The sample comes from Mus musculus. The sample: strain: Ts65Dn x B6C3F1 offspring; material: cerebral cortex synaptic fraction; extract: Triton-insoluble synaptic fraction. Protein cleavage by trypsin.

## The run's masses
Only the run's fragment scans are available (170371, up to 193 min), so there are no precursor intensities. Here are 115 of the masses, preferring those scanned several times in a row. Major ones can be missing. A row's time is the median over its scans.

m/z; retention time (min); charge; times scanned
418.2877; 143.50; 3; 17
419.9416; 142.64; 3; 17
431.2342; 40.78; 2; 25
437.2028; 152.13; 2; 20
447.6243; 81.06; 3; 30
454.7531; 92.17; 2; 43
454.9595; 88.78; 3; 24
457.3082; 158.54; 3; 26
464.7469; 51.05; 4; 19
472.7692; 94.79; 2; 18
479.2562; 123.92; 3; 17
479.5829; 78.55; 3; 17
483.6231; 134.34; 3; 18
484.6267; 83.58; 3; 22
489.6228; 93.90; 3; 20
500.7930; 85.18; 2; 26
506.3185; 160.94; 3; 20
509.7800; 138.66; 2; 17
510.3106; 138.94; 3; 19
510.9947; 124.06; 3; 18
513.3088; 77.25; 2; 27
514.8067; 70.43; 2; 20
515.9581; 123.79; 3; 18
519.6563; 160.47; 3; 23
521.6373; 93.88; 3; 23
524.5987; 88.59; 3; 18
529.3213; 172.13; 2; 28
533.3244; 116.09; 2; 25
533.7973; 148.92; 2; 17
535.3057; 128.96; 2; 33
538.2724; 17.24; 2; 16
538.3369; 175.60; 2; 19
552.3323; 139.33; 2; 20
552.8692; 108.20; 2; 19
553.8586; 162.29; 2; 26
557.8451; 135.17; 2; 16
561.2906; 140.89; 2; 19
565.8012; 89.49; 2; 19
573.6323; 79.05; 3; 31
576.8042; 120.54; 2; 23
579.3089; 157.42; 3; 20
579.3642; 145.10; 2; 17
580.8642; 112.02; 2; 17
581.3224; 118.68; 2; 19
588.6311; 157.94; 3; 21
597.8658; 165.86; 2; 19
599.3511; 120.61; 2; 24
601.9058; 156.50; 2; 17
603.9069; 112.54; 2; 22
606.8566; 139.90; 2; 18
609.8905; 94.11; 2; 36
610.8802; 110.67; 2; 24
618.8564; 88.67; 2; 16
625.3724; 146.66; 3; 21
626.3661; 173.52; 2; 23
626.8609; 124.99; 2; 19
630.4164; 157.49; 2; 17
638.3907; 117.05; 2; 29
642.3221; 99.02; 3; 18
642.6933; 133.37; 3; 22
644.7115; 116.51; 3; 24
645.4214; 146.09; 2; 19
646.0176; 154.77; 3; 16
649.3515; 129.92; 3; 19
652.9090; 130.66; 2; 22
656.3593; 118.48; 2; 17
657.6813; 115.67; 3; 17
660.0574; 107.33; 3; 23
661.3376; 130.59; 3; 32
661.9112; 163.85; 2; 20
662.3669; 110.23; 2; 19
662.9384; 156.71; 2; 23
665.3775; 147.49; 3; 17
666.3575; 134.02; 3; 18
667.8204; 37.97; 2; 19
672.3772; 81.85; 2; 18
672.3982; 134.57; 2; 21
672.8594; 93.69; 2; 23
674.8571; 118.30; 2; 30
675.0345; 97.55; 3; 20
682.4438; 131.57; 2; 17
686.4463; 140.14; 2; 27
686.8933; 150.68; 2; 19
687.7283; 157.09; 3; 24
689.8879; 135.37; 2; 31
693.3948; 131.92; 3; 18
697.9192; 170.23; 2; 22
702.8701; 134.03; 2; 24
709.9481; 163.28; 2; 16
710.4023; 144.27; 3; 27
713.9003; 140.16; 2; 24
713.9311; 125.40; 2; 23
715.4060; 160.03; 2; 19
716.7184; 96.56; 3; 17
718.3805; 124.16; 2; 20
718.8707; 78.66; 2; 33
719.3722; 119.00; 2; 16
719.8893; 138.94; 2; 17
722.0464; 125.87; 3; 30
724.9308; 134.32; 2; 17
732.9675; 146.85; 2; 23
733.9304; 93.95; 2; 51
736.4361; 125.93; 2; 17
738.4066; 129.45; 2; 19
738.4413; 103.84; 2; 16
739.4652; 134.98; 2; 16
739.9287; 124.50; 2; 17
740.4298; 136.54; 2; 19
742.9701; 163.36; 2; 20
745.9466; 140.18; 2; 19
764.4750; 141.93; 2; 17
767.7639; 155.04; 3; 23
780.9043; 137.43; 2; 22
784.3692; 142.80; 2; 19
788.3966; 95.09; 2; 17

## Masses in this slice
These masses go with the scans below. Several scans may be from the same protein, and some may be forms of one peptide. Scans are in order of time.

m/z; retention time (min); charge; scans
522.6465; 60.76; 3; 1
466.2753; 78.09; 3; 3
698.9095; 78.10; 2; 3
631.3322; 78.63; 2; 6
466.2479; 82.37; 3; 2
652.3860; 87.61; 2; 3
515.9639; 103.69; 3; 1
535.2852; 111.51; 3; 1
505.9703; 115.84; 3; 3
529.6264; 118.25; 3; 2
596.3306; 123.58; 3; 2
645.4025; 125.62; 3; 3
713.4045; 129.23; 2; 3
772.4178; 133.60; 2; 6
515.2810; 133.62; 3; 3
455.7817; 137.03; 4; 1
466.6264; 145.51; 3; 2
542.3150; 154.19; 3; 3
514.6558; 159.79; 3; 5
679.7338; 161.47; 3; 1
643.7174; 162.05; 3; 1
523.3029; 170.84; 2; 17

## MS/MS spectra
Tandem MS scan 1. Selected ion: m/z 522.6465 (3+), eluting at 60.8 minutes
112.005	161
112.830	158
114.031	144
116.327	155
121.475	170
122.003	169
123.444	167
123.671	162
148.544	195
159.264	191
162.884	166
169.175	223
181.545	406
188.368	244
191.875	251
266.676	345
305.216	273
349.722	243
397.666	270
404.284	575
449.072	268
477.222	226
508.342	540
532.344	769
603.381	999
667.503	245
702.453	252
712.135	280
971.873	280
Peak identities:
whole tag	305.216
b1	404.284
y2	508.342
b2	532.344
b3	603.381
b4	702.453
What it could be:
  [TMTpro]-VQAVNNQGK[TMTpro] [0.99]

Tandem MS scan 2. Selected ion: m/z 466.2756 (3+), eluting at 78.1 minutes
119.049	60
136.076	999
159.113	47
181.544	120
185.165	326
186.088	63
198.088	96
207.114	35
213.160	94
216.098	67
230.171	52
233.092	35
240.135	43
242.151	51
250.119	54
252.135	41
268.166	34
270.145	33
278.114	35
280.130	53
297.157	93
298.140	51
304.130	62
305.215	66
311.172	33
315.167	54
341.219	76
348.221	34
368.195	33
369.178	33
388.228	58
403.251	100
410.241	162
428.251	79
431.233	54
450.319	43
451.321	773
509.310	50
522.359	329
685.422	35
Peak identities:
Y immonium	136.076
a2	185.165
internal AN	186.088
internal QS-H2O	198.088
b2	213.160
internal QS	216.098
internal IQ	242.151
internal NY-CO	250.119
internal NY	278.114
internal QSV-H2O	297.157
whole tag	305.215
internal QSV	315.167
b3	341.219
b4-H2O	410.241
b4	428.251
y1	451.321
b5-H2O	509.310
y2	522.359
y3	685.422
What it could be:
  VIQSVANYAK[TMTpro] [0.99]

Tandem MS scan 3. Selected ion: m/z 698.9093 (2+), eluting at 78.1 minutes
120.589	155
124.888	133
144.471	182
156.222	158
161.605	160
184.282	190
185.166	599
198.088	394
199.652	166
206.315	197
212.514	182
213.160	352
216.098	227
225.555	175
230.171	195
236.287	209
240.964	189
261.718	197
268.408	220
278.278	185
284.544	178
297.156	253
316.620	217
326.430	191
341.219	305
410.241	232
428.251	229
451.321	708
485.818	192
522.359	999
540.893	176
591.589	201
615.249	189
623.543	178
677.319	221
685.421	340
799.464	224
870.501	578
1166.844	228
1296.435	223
The same neutral mass as scan 2, in a different charge state and at about the same time. The peaks in common include scan 2's b2, b3, b4, y1, y2 and y3.
Peak identities:
a2	185.166
internal QS-H2O	198.088
b2	213.160
internal QS	216.098
b3	341.219
b4-H2O	410.241
b4	428.251
y1	451.321
y2	522.359
y3	685.421
y4	799.464
y5	870.501
What it could be:
  VIQSVANYAK[TMTpro] [0.99]

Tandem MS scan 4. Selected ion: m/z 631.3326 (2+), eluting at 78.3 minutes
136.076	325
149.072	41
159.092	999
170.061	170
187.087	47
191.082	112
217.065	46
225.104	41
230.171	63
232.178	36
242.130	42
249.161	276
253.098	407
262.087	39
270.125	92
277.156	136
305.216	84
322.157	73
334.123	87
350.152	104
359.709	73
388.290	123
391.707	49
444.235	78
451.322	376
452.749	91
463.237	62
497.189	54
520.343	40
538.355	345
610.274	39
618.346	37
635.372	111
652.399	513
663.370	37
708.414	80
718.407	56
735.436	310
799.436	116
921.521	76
Peak identities:
Y immonium	136.076
W immonium	159.092
a2	249.161
internal M[Oxidation]N	262.087
b2	277.156
whole tag	305.216
internal YW-CO	322.157
internal WM[Oxidation]	334.123
internal YW	350.152
y4-NH3 2+	391.707
y1	451.322
b3	463.237
internal YWM[Oxidation]	497.189
y2-H2O	520.343
y2	538.355
b4	610.274
y3-NH3	635.372
y3	652.399
y4-CH4SO	735.436
y4	799.436
y5-CH4SO	921.521
What it could be:
  IYWM[Oxidation]NSK[TMTpro] [0.99]

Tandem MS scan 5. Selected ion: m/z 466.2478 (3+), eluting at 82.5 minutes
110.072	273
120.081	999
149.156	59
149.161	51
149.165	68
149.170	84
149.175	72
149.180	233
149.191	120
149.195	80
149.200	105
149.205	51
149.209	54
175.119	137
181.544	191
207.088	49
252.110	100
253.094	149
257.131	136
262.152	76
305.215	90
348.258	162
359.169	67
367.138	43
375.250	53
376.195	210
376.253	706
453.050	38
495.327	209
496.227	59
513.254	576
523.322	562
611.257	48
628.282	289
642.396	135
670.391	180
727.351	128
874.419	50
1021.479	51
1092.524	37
Peak identities:
H immonium	110.072
F immonium	120.081
y1	175.119
internal HN	252.110
internal DH	253.094
y4 2+	257.131
y2	262.152
whole tag	305.215
a1	348.258
y3-NH3	359.169
internal DHN	367.138
y3	376.195
b1	376.253
a2	495.327
y4-NH3	496.227
y4	513.254
b2	523.322
y5-NH3	611.257
y5	628.282
a3	642.396
b3	670.391
y6	727.351
y7	874.419
y8	1021.479
What it could be:
  [TMTpro]-AFFVDHNSR [0.99]

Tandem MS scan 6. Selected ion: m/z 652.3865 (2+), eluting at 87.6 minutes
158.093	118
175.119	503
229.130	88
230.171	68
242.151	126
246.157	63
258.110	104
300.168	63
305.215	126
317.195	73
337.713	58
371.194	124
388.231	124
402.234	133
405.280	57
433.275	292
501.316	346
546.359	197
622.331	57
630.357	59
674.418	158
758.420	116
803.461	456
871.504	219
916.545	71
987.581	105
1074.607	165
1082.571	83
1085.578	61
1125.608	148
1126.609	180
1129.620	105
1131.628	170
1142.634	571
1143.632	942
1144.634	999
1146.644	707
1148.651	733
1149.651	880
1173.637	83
Peak identities:
y1-NH3	158.093
y1	175.119
y2-NH3	229.130
y2	246.157
y3-NH3	300.168
whole tag	305.215
y3	317.195
internal LQE	371.194
y4	388.231
a1	405.280
b1	433.275
y5	501.316
b2	546.359
y6	630.357
b3	674.418
y7	758.420
b4	803.461
y8	871.504
b5	916.545
b6	987.581
What it could be:
  [TMTpro]-QLQEIAAAR [0.99]

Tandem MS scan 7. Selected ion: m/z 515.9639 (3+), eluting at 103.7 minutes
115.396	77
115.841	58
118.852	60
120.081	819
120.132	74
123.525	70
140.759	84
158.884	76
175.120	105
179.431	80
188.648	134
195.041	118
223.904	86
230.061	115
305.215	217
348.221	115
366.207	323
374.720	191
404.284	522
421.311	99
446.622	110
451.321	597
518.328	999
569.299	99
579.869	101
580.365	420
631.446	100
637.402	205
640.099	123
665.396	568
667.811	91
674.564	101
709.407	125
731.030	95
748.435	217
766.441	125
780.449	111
Peak identities:
F immonium	120.081
whole tag	305.215
b1	404.284
y1	451.321
b2	518.328
y2	580.365
a3	637.402
b3	665.396
y3	709.407
b4-H2O	748.435
b4	766.441
y4	780.449
What it could be:
  [TMTpro]-VNFTAEEK[TMTpro] [0.99]

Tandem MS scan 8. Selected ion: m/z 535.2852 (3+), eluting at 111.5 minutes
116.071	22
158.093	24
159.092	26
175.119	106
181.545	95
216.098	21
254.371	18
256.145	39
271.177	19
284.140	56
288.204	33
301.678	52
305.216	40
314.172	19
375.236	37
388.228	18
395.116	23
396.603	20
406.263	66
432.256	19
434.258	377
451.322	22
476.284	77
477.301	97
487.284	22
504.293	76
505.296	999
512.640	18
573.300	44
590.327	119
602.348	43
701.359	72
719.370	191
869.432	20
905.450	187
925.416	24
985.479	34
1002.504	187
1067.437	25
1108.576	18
Peak identities:
y1-NH3	158.093
W immonium	159.092
y1	175.119
internal NT	216.098
internal PW-CO	256.145
y2-NH3	271.177
internal PW	284.140
y2	288.204
whole tag	305.216
y3	375.236
a1	406.263
b1	434.258
y4	476.284
a2	477.301
b2-H2O	487.284
b2	505.296
y5-NH3	573.300
y5	590.327
b3	602.348
y6-H2O	701.359
y6	719.370
y7	905.450
y8-NH3	985.479
y8	1002.504
What it could be:
  [TMTpro]-EAPPWENTSLR [0.99]

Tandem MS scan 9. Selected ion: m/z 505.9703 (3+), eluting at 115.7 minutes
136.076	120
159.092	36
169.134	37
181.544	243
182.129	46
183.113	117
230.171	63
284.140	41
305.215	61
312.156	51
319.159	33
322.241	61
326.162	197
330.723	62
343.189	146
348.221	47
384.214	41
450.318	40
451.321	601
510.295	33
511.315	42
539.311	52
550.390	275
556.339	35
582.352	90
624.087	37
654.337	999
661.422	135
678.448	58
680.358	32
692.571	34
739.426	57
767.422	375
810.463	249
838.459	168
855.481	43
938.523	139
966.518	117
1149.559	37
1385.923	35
Peak identities:
W immonium	159.092
whole tag	305.215
internal PVD	312.156
b5-NH3 2+	319.159
b2-NH3	326.162
b2	343.189
b6 2+	384.214
y1	451.321
a4	511.315
b4	539.311
y2	550.390
b5	654.337
y3-NH3	661.422
y3	678.448
a6	739.426
b6	767.422
a7	810.463
b7	838.459
a8	938.523
b8	966.518
What it could be:
  WRPVDLAQVK[TMTpro] [0.99]

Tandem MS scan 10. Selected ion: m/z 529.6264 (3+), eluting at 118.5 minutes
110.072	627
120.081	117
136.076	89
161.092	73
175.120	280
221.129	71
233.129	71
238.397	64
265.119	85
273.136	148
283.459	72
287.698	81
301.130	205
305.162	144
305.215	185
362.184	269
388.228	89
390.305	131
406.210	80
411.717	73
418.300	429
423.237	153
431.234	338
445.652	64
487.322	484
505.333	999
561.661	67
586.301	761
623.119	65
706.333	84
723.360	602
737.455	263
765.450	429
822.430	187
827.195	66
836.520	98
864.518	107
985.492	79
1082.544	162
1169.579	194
Peak identities:
H immonium	110.072
F immonium	120.081
Y immonium	136.076
y1	175.120
internal YT	265.119
internal HY-CO	273.136
internal HY	301.130
y2-NH3	305.162
whole tag	305.215
y5 2+	362.184
a1	390.305
y3-NH3	406.210
y6 2+	411.717
b1	418.300
y3	423.237
b2-H2O	487.322
b2	505.333
y4	586.301
y5-NH3	706.333
y5	723.360
a4	737.455
b4	765.450
y6	822.430
a5	836.520
b5	864.518
y7	985.492
y8	1082.544
y9	1169.579
What it could be:
  [TMTpro]-LSPYVHYTFR [0.99]

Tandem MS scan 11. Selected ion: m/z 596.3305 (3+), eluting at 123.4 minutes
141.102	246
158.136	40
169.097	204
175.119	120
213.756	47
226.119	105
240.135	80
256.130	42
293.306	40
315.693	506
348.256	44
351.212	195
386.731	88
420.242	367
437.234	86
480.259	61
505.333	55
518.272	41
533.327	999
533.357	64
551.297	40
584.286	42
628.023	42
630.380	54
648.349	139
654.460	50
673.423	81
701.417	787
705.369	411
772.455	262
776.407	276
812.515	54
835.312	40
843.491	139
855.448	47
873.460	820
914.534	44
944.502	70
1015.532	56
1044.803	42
Peak identities:
internal PA-CO	141.102
internal PA	169.097
y1	175.119
internal PAG	226.119
internal PAA	240.135
internal PAS	256.130
b1	420.242
y9 2+	437.234
y4	480.259
a2	505.333
b2	533.327
y5	551.297
b3	630.380
y6	648.349
a4	673.423
b4	701.417
y7	705.369
b5	772.455
y8	776.407
b6	843.491
y9-H2O	855.448
y9	873.460
b7	914.534
y10	944.502
y11	1015.532
What it could be:
  [TMTpro]-DLPAAAAPAGPASFAR [0.99]

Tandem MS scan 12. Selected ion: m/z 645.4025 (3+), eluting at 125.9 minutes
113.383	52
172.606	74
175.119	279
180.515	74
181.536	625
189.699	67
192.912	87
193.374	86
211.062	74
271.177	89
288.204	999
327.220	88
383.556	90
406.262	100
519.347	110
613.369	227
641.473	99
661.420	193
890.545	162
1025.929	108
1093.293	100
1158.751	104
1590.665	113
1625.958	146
Peak identities:
y1	175.119
y2-NH3	271.177
y2	288.204
b1	406.262
b2	519.347
y5	613.369
b6 2+	661.420
What it could be:
  [TMTpro]-TIIQK[TMTpro]EPIDLR [0.99]

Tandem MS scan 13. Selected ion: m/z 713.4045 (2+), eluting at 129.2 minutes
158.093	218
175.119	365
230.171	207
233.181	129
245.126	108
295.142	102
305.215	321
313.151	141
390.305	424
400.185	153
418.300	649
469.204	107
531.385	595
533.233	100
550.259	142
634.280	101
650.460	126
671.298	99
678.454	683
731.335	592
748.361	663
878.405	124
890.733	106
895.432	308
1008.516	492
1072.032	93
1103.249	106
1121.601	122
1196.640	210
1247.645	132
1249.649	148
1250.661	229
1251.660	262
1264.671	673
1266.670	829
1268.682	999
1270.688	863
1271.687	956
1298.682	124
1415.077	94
Peak identities:
y1-NH3	158.093
y1	175.119
y2-NH3	245.126
internal PTN-H2O	295.142
whole tag	305.215
internal PTN	313.151
a1	390.305
internal PTNS	400.185
b1	418.300
b2	531.385
y5-NH3	533.233
y5	550.259
y6-NH3	634.280
a3	650.460
b3	678.454
y7-NH3	731.335
y7	748.361
y8-NH3	878.405
y8	895.432
y9	1008.516
What it could be:
  [TMTpro]-LLFPTNSSSR [0.99]

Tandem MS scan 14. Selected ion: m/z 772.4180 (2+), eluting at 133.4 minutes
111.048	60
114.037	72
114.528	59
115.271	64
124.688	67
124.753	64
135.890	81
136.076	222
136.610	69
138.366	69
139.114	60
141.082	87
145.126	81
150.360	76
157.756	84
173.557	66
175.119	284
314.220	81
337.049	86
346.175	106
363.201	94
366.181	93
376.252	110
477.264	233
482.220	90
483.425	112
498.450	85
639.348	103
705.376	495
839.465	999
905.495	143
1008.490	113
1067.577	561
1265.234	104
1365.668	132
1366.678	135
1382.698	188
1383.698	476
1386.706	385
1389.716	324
Peak identities:
Y immonium	136.076
y1	175.119
y3-NH3	346.175
y3	363.201
b2	477.264
y5	639.348
b4	705.376
y7	839.465
b6	905.495
y9	1067.577
What it could be:
  [TMTpro]-GDLDISYITSR [0.99]

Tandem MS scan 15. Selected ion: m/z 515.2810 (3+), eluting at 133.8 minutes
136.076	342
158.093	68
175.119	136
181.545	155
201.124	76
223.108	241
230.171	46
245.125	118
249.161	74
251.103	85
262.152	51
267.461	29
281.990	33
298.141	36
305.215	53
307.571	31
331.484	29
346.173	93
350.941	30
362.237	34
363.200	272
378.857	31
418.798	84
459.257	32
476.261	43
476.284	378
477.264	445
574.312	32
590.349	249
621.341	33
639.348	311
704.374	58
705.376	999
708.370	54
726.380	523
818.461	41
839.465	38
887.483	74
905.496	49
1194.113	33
The same neutral mass as scan 14, at another charge and at about the same time. Recurring here: scan 14's b2, b4, b6, y1, y3, y5 and y7.
Peak identities:
Y immonium	136.076
y1-NH3	158.093
y1	175.119
internal IS	201.124
internal SY-CO	223.108
y2-NH3	245.125
internal SY	251.103
y2	262.152
whole tag	305.215
y3-NH3	346.173
b1	362.237
y3	363.200
b2-H2O	459.257
y4	476.284
b2	477.264
b3	590.349
y5-H2O	621.341
y5	639.348
b4	705.376
y6-H2O	708.370
y6	726.380
b5	818.461
y7	839.465
b6-H2O	887.483
b6	905.496
What it could be:
  [TMTpro]-GDLDISYITSR [0.99]

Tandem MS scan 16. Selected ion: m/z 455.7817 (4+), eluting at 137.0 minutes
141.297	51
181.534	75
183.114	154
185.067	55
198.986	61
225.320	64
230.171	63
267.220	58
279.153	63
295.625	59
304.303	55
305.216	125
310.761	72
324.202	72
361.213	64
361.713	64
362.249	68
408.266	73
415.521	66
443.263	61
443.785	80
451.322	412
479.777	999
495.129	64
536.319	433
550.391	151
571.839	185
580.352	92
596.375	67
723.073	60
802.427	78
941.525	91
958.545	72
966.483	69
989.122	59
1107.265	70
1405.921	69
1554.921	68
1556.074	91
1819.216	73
Compared with scan 9, this peptide measures about 304.21 Da heavier. The peaks in common include that scan's y1 and y2. Moved by the same mass, divided by the ion's charge: that scan's b5 to 958.545, b6 2+ to 536.319.
Peak identities:
whole tag	305.216
b2 2+	324.202
y1	451.322
b5 2+	479.777
b6 2+	536.319
y2	550.391
b7 2+	571.839
b5-NH3	941.525
b5	958.545
What it could be:
  [TMTpro]-WRPVDLAQVK[TMTpro] [0.99]

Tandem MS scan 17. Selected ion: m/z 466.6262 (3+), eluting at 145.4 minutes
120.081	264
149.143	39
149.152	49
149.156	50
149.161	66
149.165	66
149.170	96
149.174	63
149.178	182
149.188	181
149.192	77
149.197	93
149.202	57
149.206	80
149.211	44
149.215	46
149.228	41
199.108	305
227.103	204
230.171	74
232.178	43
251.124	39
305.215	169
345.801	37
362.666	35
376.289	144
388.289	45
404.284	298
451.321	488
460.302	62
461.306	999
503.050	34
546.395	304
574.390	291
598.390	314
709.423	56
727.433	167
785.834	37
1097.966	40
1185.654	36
Peak identities:
F immonium	120.081
internal PE-CO	199.108
internal PE	227.103
whole tag	305.215
a1	376.289
b1	404.284
y1	451.321
b2	461.306
a3	546.395
b3	574.390
y2	598.390
y3-H2O	709.423
y3	727.433
What it could be:
  [TMTpro]-VGIPEFK[TMTpro] [0.98]

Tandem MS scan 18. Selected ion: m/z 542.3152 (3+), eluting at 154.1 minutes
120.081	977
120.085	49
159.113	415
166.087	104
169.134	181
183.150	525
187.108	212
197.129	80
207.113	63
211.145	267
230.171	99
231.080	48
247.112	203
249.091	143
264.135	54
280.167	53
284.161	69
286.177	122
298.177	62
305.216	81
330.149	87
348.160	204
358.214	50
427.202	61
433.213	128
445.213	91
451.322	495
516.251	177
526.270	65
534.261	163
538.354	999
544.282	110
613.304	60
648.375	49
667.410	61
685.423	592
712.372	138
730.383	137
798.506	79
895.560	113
Peak identities:
F immonium	120.081
a2	159.113
internal PV-CO	169.134
internal PL-CO	183.150
b2	187.108
internal PV	197.129
internal PL	211.145
internal M[Oxidation]T-H2O	231.080
internal VM[Oxidation]	247.112
internal M[Oxidation]T	249.091
internal TPV-H2O	280.167
b3	286.177
internal TPV	298.177
whole tag	305.216
internal VM[Oxidation]T-H2O	330.149
internal VM[Oxidation]T	348.160
internal PLF	358.214
b4	433.213
internal VM[Oxidation]TP	445.213
y1	451.322
b5-H2O	516.251
b5	534.261
y2	538.354
b6-H2O	613.304
y3-H2O	667.410
y3	685.423
b7-H2O	712.372
b7	730.383
y4	798.506
y5	895.560
What it could be:
  SVVM[Oxidation]TPVPLFSK[TMTpro] [0.99]

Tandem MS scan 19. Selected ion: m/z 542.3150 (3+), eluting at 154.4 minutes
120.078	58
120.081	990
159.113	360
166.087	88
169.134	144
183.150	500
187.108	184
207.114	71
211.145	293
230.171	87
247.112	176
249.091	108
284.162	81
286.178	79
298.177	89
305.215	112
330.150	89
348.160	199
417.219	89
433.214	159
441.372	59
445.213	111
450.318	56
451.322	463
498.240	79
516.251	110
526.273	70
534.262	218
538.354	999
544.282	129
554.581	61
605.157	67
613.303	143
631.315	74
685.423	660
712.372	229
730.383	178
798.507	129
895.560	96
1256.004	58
Same precursor as scan 18 and at about the same time. Recurring here: that scan's b4, b5, b7, y1, y2, y3, y4 and y5.
Peak identities:
F immonium	120.081
a2	159.113
internal PL-CO	183.150
b2	187.108
internal PL	211.145
internal VM[Oxidation]	247.112
internal M[Oxidation]T	249.091
b3	286.178
internal TPV	298.177
whole tag	305.215
internal VM[Oxidation]T-H2O	330.150
internal VM[Oxidation]T	348.160
b4	433.214
internal VM[Oxidation]TP	445.213
y1	451.322
b5-H2O	516.251
b5	534.262
y2	538.354
b6-H2O	613.303
b6	631.315
y3	685.423
b7-H2O	712.372
b7	730.383
y4	798.507
y5	895.560
What it could be:
  SVVM[Oxidation]TPVPLFSK[TMTpro] [0.99]

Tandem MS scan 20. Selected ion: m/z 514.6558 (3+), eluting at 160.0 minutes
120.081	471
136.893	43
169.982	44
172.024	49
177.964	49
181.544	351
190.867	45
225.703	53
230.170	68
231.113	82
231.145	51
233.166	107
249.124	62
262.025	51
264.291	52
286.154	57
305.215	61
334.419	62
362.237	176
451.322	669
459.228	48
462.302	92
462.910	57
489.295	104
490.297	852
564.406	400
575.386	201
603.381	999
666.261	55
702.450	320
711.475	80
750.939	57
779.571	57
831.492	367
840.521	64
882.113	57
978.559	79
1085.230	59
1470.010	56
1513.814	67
Peak identities:
F immonium	120.081
whole tag	305.215
b1	362.237
y1	451.322
a2	462.302
b2	490.297
y2	564.406
a3	575.386
b3	603.381
b4	702.450
y3	711.475
b5	831.492
y4	840.521
b6	978.559
What it could be:
  [TMTpro]-GQLVEFLK[TMTpro] [0.99]

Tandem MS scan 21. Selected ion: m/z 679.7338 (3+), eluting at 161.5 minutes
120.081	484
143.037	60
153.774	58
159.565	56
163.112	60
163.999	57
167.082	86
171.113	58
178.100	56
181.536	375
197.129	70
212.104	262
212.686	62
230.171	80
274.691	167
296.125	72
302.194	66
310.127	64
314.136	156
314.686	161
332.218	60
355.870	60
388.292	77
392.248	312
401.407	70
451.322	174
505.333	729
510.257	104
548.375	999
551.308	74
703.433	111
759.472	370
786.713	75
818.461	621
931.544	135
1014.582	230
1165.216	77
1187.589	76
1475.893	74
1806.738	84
Peak identities:
F immonium	120.081
internal VP	197.129
internal PN	212.104
y2 2+	274.691
internal PTD-H2O	296.125
internal PTD	314.136
b1	392.248
y1	451.322
b2	505.333
y2	548.375
b4	703.433
y4	759.472
b5	818.461
b6	931.544
b7-H2O	1014.582
What it could be:
  [TMTpro]-SLPTDLTFVPNPK[TMTpro] [0.99]

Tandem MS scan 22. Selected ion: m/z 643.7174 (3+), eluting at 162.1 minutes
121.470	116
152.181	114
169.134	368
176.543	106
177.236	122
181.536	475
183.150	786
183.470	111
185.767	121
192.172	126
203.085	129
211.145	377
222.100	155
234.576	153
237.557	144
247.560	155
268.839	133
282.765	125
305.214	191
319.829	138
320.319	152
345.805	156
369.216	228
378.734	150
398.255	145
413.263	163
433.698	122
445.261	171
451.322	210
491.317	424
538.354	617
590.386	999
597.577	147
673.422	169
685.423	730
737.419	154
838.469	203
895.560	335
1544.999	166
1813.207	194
Relative to scan 18, this peptide measures about 304.21 Da heavier. The peaks in common include that scan's y1, y2, y3 and y5. Shifted by that mass: scan 18's b2 to 491.317, b3 to 590.386, b4 to 737.419, b5 to 838.469.
Peak identities:
whole tag	305.214
y1	451.322
b2	491.317
y2	538.354
b3	590.386
b4-CH4SO	673.422
y3	685.423
b4	737.419
b5	838.469
y5	895.560
What it could be:
  [TMTpro]-SVVM[Oxidation]TPVPLFSK[TMTpro] [0.99]

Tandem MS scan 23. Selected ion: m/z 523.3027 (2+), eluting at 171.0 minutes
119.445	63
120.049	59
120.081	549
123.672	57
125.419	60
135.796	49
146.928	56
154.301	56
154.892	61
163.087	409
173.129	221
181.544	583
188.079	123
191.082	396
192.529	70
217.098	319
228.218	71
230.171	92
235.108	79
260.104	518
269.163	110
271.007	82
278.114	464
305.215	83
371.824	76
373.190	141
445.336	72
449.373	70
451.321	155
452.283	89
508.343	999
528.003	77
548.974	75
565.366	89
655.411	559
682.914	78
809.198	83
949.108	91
Peak identities: -
What it could be: no peptide assigned

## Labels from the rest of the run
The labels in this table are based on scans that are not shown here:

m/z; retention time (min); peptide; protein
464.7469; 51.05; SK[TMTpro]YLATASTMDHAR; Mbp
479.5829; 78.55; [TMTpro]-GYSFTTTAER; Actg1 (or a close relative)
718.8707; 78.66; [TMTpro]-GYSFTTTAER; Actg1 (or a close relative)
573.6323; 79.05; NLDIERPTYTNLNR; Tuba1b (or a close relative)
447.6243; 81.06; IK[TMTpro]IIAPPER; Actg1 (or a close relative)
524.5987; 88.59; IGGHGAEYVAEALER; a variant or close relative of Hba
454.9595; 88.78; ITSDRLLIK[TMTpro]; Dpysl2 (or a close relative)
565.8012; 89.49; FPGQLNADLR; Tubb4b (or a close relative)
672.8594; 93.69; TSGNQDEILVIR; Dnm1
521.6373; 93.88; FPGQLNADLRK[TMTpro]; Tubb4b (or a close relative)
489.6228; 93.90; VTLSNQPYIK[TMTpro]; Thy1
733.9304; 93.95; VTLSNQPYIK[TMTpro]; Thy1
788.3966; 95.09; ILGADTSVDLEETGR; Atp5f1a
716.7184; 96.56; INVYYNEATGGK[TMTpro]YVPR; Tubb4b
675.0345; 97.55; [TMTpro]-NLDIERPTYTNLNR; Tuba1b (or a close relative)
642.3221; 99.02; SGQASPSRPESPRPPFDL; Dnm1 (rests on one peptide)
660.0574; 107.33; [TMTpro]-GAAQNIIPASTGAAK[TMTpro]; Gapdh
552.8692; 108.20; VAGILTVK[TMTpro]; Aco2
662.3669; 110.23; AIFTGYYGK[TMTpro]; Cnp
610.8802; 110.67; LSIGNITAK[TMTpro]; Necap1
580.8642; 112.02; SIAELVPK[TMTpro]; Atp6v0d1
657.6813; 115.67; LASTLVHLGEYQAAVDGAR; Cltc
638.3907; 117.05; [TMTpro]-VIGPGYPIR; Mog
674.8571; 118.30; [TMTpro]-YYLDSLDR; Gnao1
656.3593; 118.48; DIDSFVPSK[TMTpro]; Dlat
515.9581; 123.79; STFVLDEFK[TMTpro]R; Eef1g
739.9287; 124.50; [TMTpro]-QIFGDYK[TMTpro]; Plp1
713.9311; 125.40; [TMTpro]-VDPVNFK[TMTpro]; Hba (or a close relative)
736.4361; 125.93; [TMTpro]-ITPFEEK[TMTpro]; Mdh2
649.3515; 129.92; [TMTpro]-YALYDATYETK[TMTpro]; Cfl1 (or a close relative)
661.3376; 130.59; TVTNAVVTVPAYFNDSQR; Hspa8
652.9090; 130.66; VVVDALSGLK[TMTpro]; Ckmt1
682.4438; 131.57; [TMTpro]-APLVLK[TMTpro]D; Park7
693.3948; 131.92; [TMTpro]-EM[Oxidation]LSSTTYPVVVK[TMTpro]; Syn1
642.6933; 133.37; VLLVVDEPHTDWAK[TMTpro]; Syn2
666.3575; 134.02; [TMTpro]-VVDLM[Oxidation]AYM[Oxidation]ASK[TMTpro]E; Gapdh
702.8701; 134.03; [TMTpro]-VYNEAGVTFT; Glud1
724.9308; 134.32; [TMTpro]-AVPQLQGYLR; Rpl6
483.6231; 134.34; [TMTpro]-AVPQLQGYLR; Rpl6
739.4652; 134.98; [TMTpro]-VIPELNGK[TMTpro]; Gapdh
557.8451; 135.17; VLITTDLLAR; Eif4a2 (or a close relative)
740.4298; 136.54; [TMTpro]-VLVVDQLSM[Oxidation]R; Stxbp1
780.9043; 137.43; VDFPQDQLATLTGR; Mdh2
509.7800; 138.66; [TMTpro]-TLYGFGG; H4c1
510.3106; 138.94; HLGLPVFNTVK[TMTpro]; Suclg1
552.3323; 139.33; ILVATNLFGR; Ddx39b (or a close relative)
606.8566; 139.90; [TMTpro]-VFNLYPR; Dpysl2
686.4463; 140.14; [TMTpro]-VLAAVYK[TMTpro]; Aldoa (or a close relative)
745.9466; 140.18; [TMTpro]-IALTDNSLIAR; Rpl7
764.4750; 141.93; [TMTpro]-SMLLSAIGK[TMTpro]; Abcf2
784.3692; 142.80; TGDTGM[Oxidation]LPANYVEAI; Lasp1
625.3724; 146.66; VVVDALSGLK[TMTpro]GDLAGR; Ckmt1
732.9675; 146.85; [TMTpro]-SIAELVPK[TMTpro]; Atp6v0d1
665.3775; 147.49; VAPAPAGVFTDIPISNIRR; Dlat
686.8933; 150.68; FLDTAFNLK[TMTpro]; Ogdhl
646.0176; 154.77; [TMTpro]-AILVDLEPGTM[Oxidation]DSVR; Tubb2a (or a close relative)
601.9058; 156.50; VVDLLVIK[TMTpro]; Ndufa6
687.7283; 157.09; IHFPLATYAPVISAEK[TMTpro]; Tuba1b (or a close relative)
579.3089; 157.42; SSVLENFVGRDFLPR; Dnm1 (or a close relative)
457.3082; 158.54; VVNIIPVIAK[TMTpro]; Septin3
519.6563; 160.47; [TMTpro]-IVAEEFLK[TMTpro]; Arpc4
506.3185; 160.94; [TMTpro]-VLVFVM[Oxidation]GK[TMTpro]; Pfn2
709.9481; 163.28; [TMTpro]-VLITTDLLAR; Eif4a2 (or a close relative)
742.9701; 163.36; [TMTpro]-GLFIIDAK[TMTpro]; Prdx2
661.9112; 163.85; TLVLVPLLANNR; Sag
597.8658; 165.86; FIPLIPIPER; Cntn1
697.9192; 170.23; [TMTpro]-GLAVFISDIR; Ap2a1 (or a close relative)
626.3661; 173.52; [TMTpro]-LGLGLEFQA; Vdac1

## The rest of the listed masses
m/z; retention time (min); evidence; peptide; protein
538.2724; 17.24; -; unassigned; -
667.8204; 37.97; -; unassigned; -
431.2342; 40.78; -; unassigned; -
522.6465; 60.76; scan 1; [TMTpro]-VQAVNNQGK[TMTpro]; L1cam
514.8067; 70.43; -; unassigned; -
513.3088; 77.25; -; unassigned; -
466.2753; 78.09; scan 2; VIQSVANYAK[TMTpro]; Gak
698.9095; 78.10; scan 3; VIQSVANYAK[TMTpro]; Gak
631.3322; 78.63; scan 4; IYWM[Oxidation]NSK[TMTpro]; L1cam
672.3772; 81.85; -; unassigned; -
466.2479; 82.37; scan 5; [TMTpro]-AFFVDHNSR; Hecw2
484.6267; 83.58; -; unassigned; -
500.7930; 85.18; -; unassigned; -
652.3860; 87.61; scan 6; [TMTpro]-QLQEIAAAR; Gak
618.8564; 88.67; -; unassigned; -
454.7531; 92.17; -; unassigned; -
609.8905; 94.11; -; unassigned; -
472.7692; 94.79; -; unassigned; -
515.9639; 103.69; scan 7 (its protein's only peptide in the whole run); [TMTpro]-VNFTAEEK[TMTpro]; Hbb-y (or a close relative) (rests on one peptide)
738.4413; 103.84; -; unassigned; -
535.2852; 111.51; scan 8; [TMTpro]-EAPPWENTSLR; Gak
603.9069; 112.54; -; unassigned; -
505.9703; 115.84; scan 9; WRPVDLAQVK[TMTpro]; L1cam
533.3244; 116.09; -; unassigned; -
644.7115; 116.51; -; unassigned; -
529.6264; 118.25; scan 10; [TMTpro]-LSPYVHYTFR; L1cam
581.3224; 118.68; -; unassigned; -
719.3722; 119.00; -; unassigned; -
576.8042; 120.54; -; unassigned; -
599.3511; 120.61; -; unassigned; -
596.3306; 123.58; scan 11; [TMTpro]-DLPAAAAPAGPASFAR; Pgls
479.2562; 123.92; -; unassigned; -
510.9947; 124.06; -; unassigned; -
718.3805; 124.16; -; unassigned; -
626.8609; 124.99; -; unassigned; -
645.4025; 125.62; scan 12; [TMTpro]-TIIQK[TMTpro]EPIDLR; L1cam
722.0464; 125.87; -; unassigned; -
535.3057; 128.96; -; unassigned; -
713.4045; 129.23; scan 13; [TMTpro]-LLFPTNSSSR; L1cam
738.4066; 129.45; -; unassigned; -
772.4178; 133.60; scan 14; [TMTpro]-GDLDISYITSR; Gak
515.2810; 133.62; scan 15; [TMTpro]-GDLDISYITSR; Gak
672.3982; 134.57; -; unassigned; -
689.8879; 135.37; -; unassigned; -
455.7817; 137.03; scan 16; [TMTpro]-WRPVDLAQVK[TMTpro]; L1cam
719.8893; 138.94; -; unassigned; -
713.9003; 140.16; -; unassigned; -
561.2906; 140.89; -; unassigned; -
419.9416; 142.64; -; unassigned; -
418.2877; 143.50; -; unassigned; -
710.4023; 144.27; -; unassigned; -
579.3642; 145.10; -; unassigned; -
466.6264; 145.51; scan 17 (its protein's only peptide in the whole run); [TMTpro]-VGIPEFK[TMTpro]; Cpm (rests on one peptide)
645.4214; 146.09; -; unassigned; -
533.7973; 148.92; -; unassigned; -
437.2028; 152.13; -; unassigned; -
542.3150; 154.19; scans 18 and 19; SVVM[Oxidation]TPVPLFSK[TMTpro]; Gak
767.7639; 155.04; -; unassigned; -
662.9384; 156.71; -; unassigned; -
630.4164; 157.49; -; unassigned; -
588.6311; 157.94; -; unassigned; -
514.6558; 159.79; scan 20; [TMTpro]-GQLVEFLK[TMTpro]; Gak
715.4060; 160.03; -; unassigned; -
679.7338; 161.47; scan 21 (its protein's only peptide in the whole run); [TMTpro]-SLPTDLTFVPNPK[TMTpro]; Kit (rests on one peptide)
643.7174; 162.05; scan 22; [TMTpro]-SVVM[Oxidation]TPVPLFSK[TMTpro]; Gak
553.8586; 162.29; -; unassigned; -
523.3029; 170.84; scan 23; unassigned; -
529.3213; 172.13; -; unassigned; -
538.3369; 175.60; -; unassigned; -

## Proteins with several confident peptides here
- Scans 1, 4, 9, 10, 12, 13 and 16: 6 peptides of Neural cell adhesion molecule L1 (L1cam, P11627). These scans cover residues 168-174, 217-227, 241-250, 678-687, 787-795 and 832-841 of its 1260 residues.
- Scans 2, 3, 6, 8, 14, 15, 18, 19, 20 and 22: 6 peptides of Cyclin-G-associated kinase (Gak, Q99KY4). These scans cover residues 128-135, 312-320, 394-414, 577-588 and 716-726 of its 1305 residues.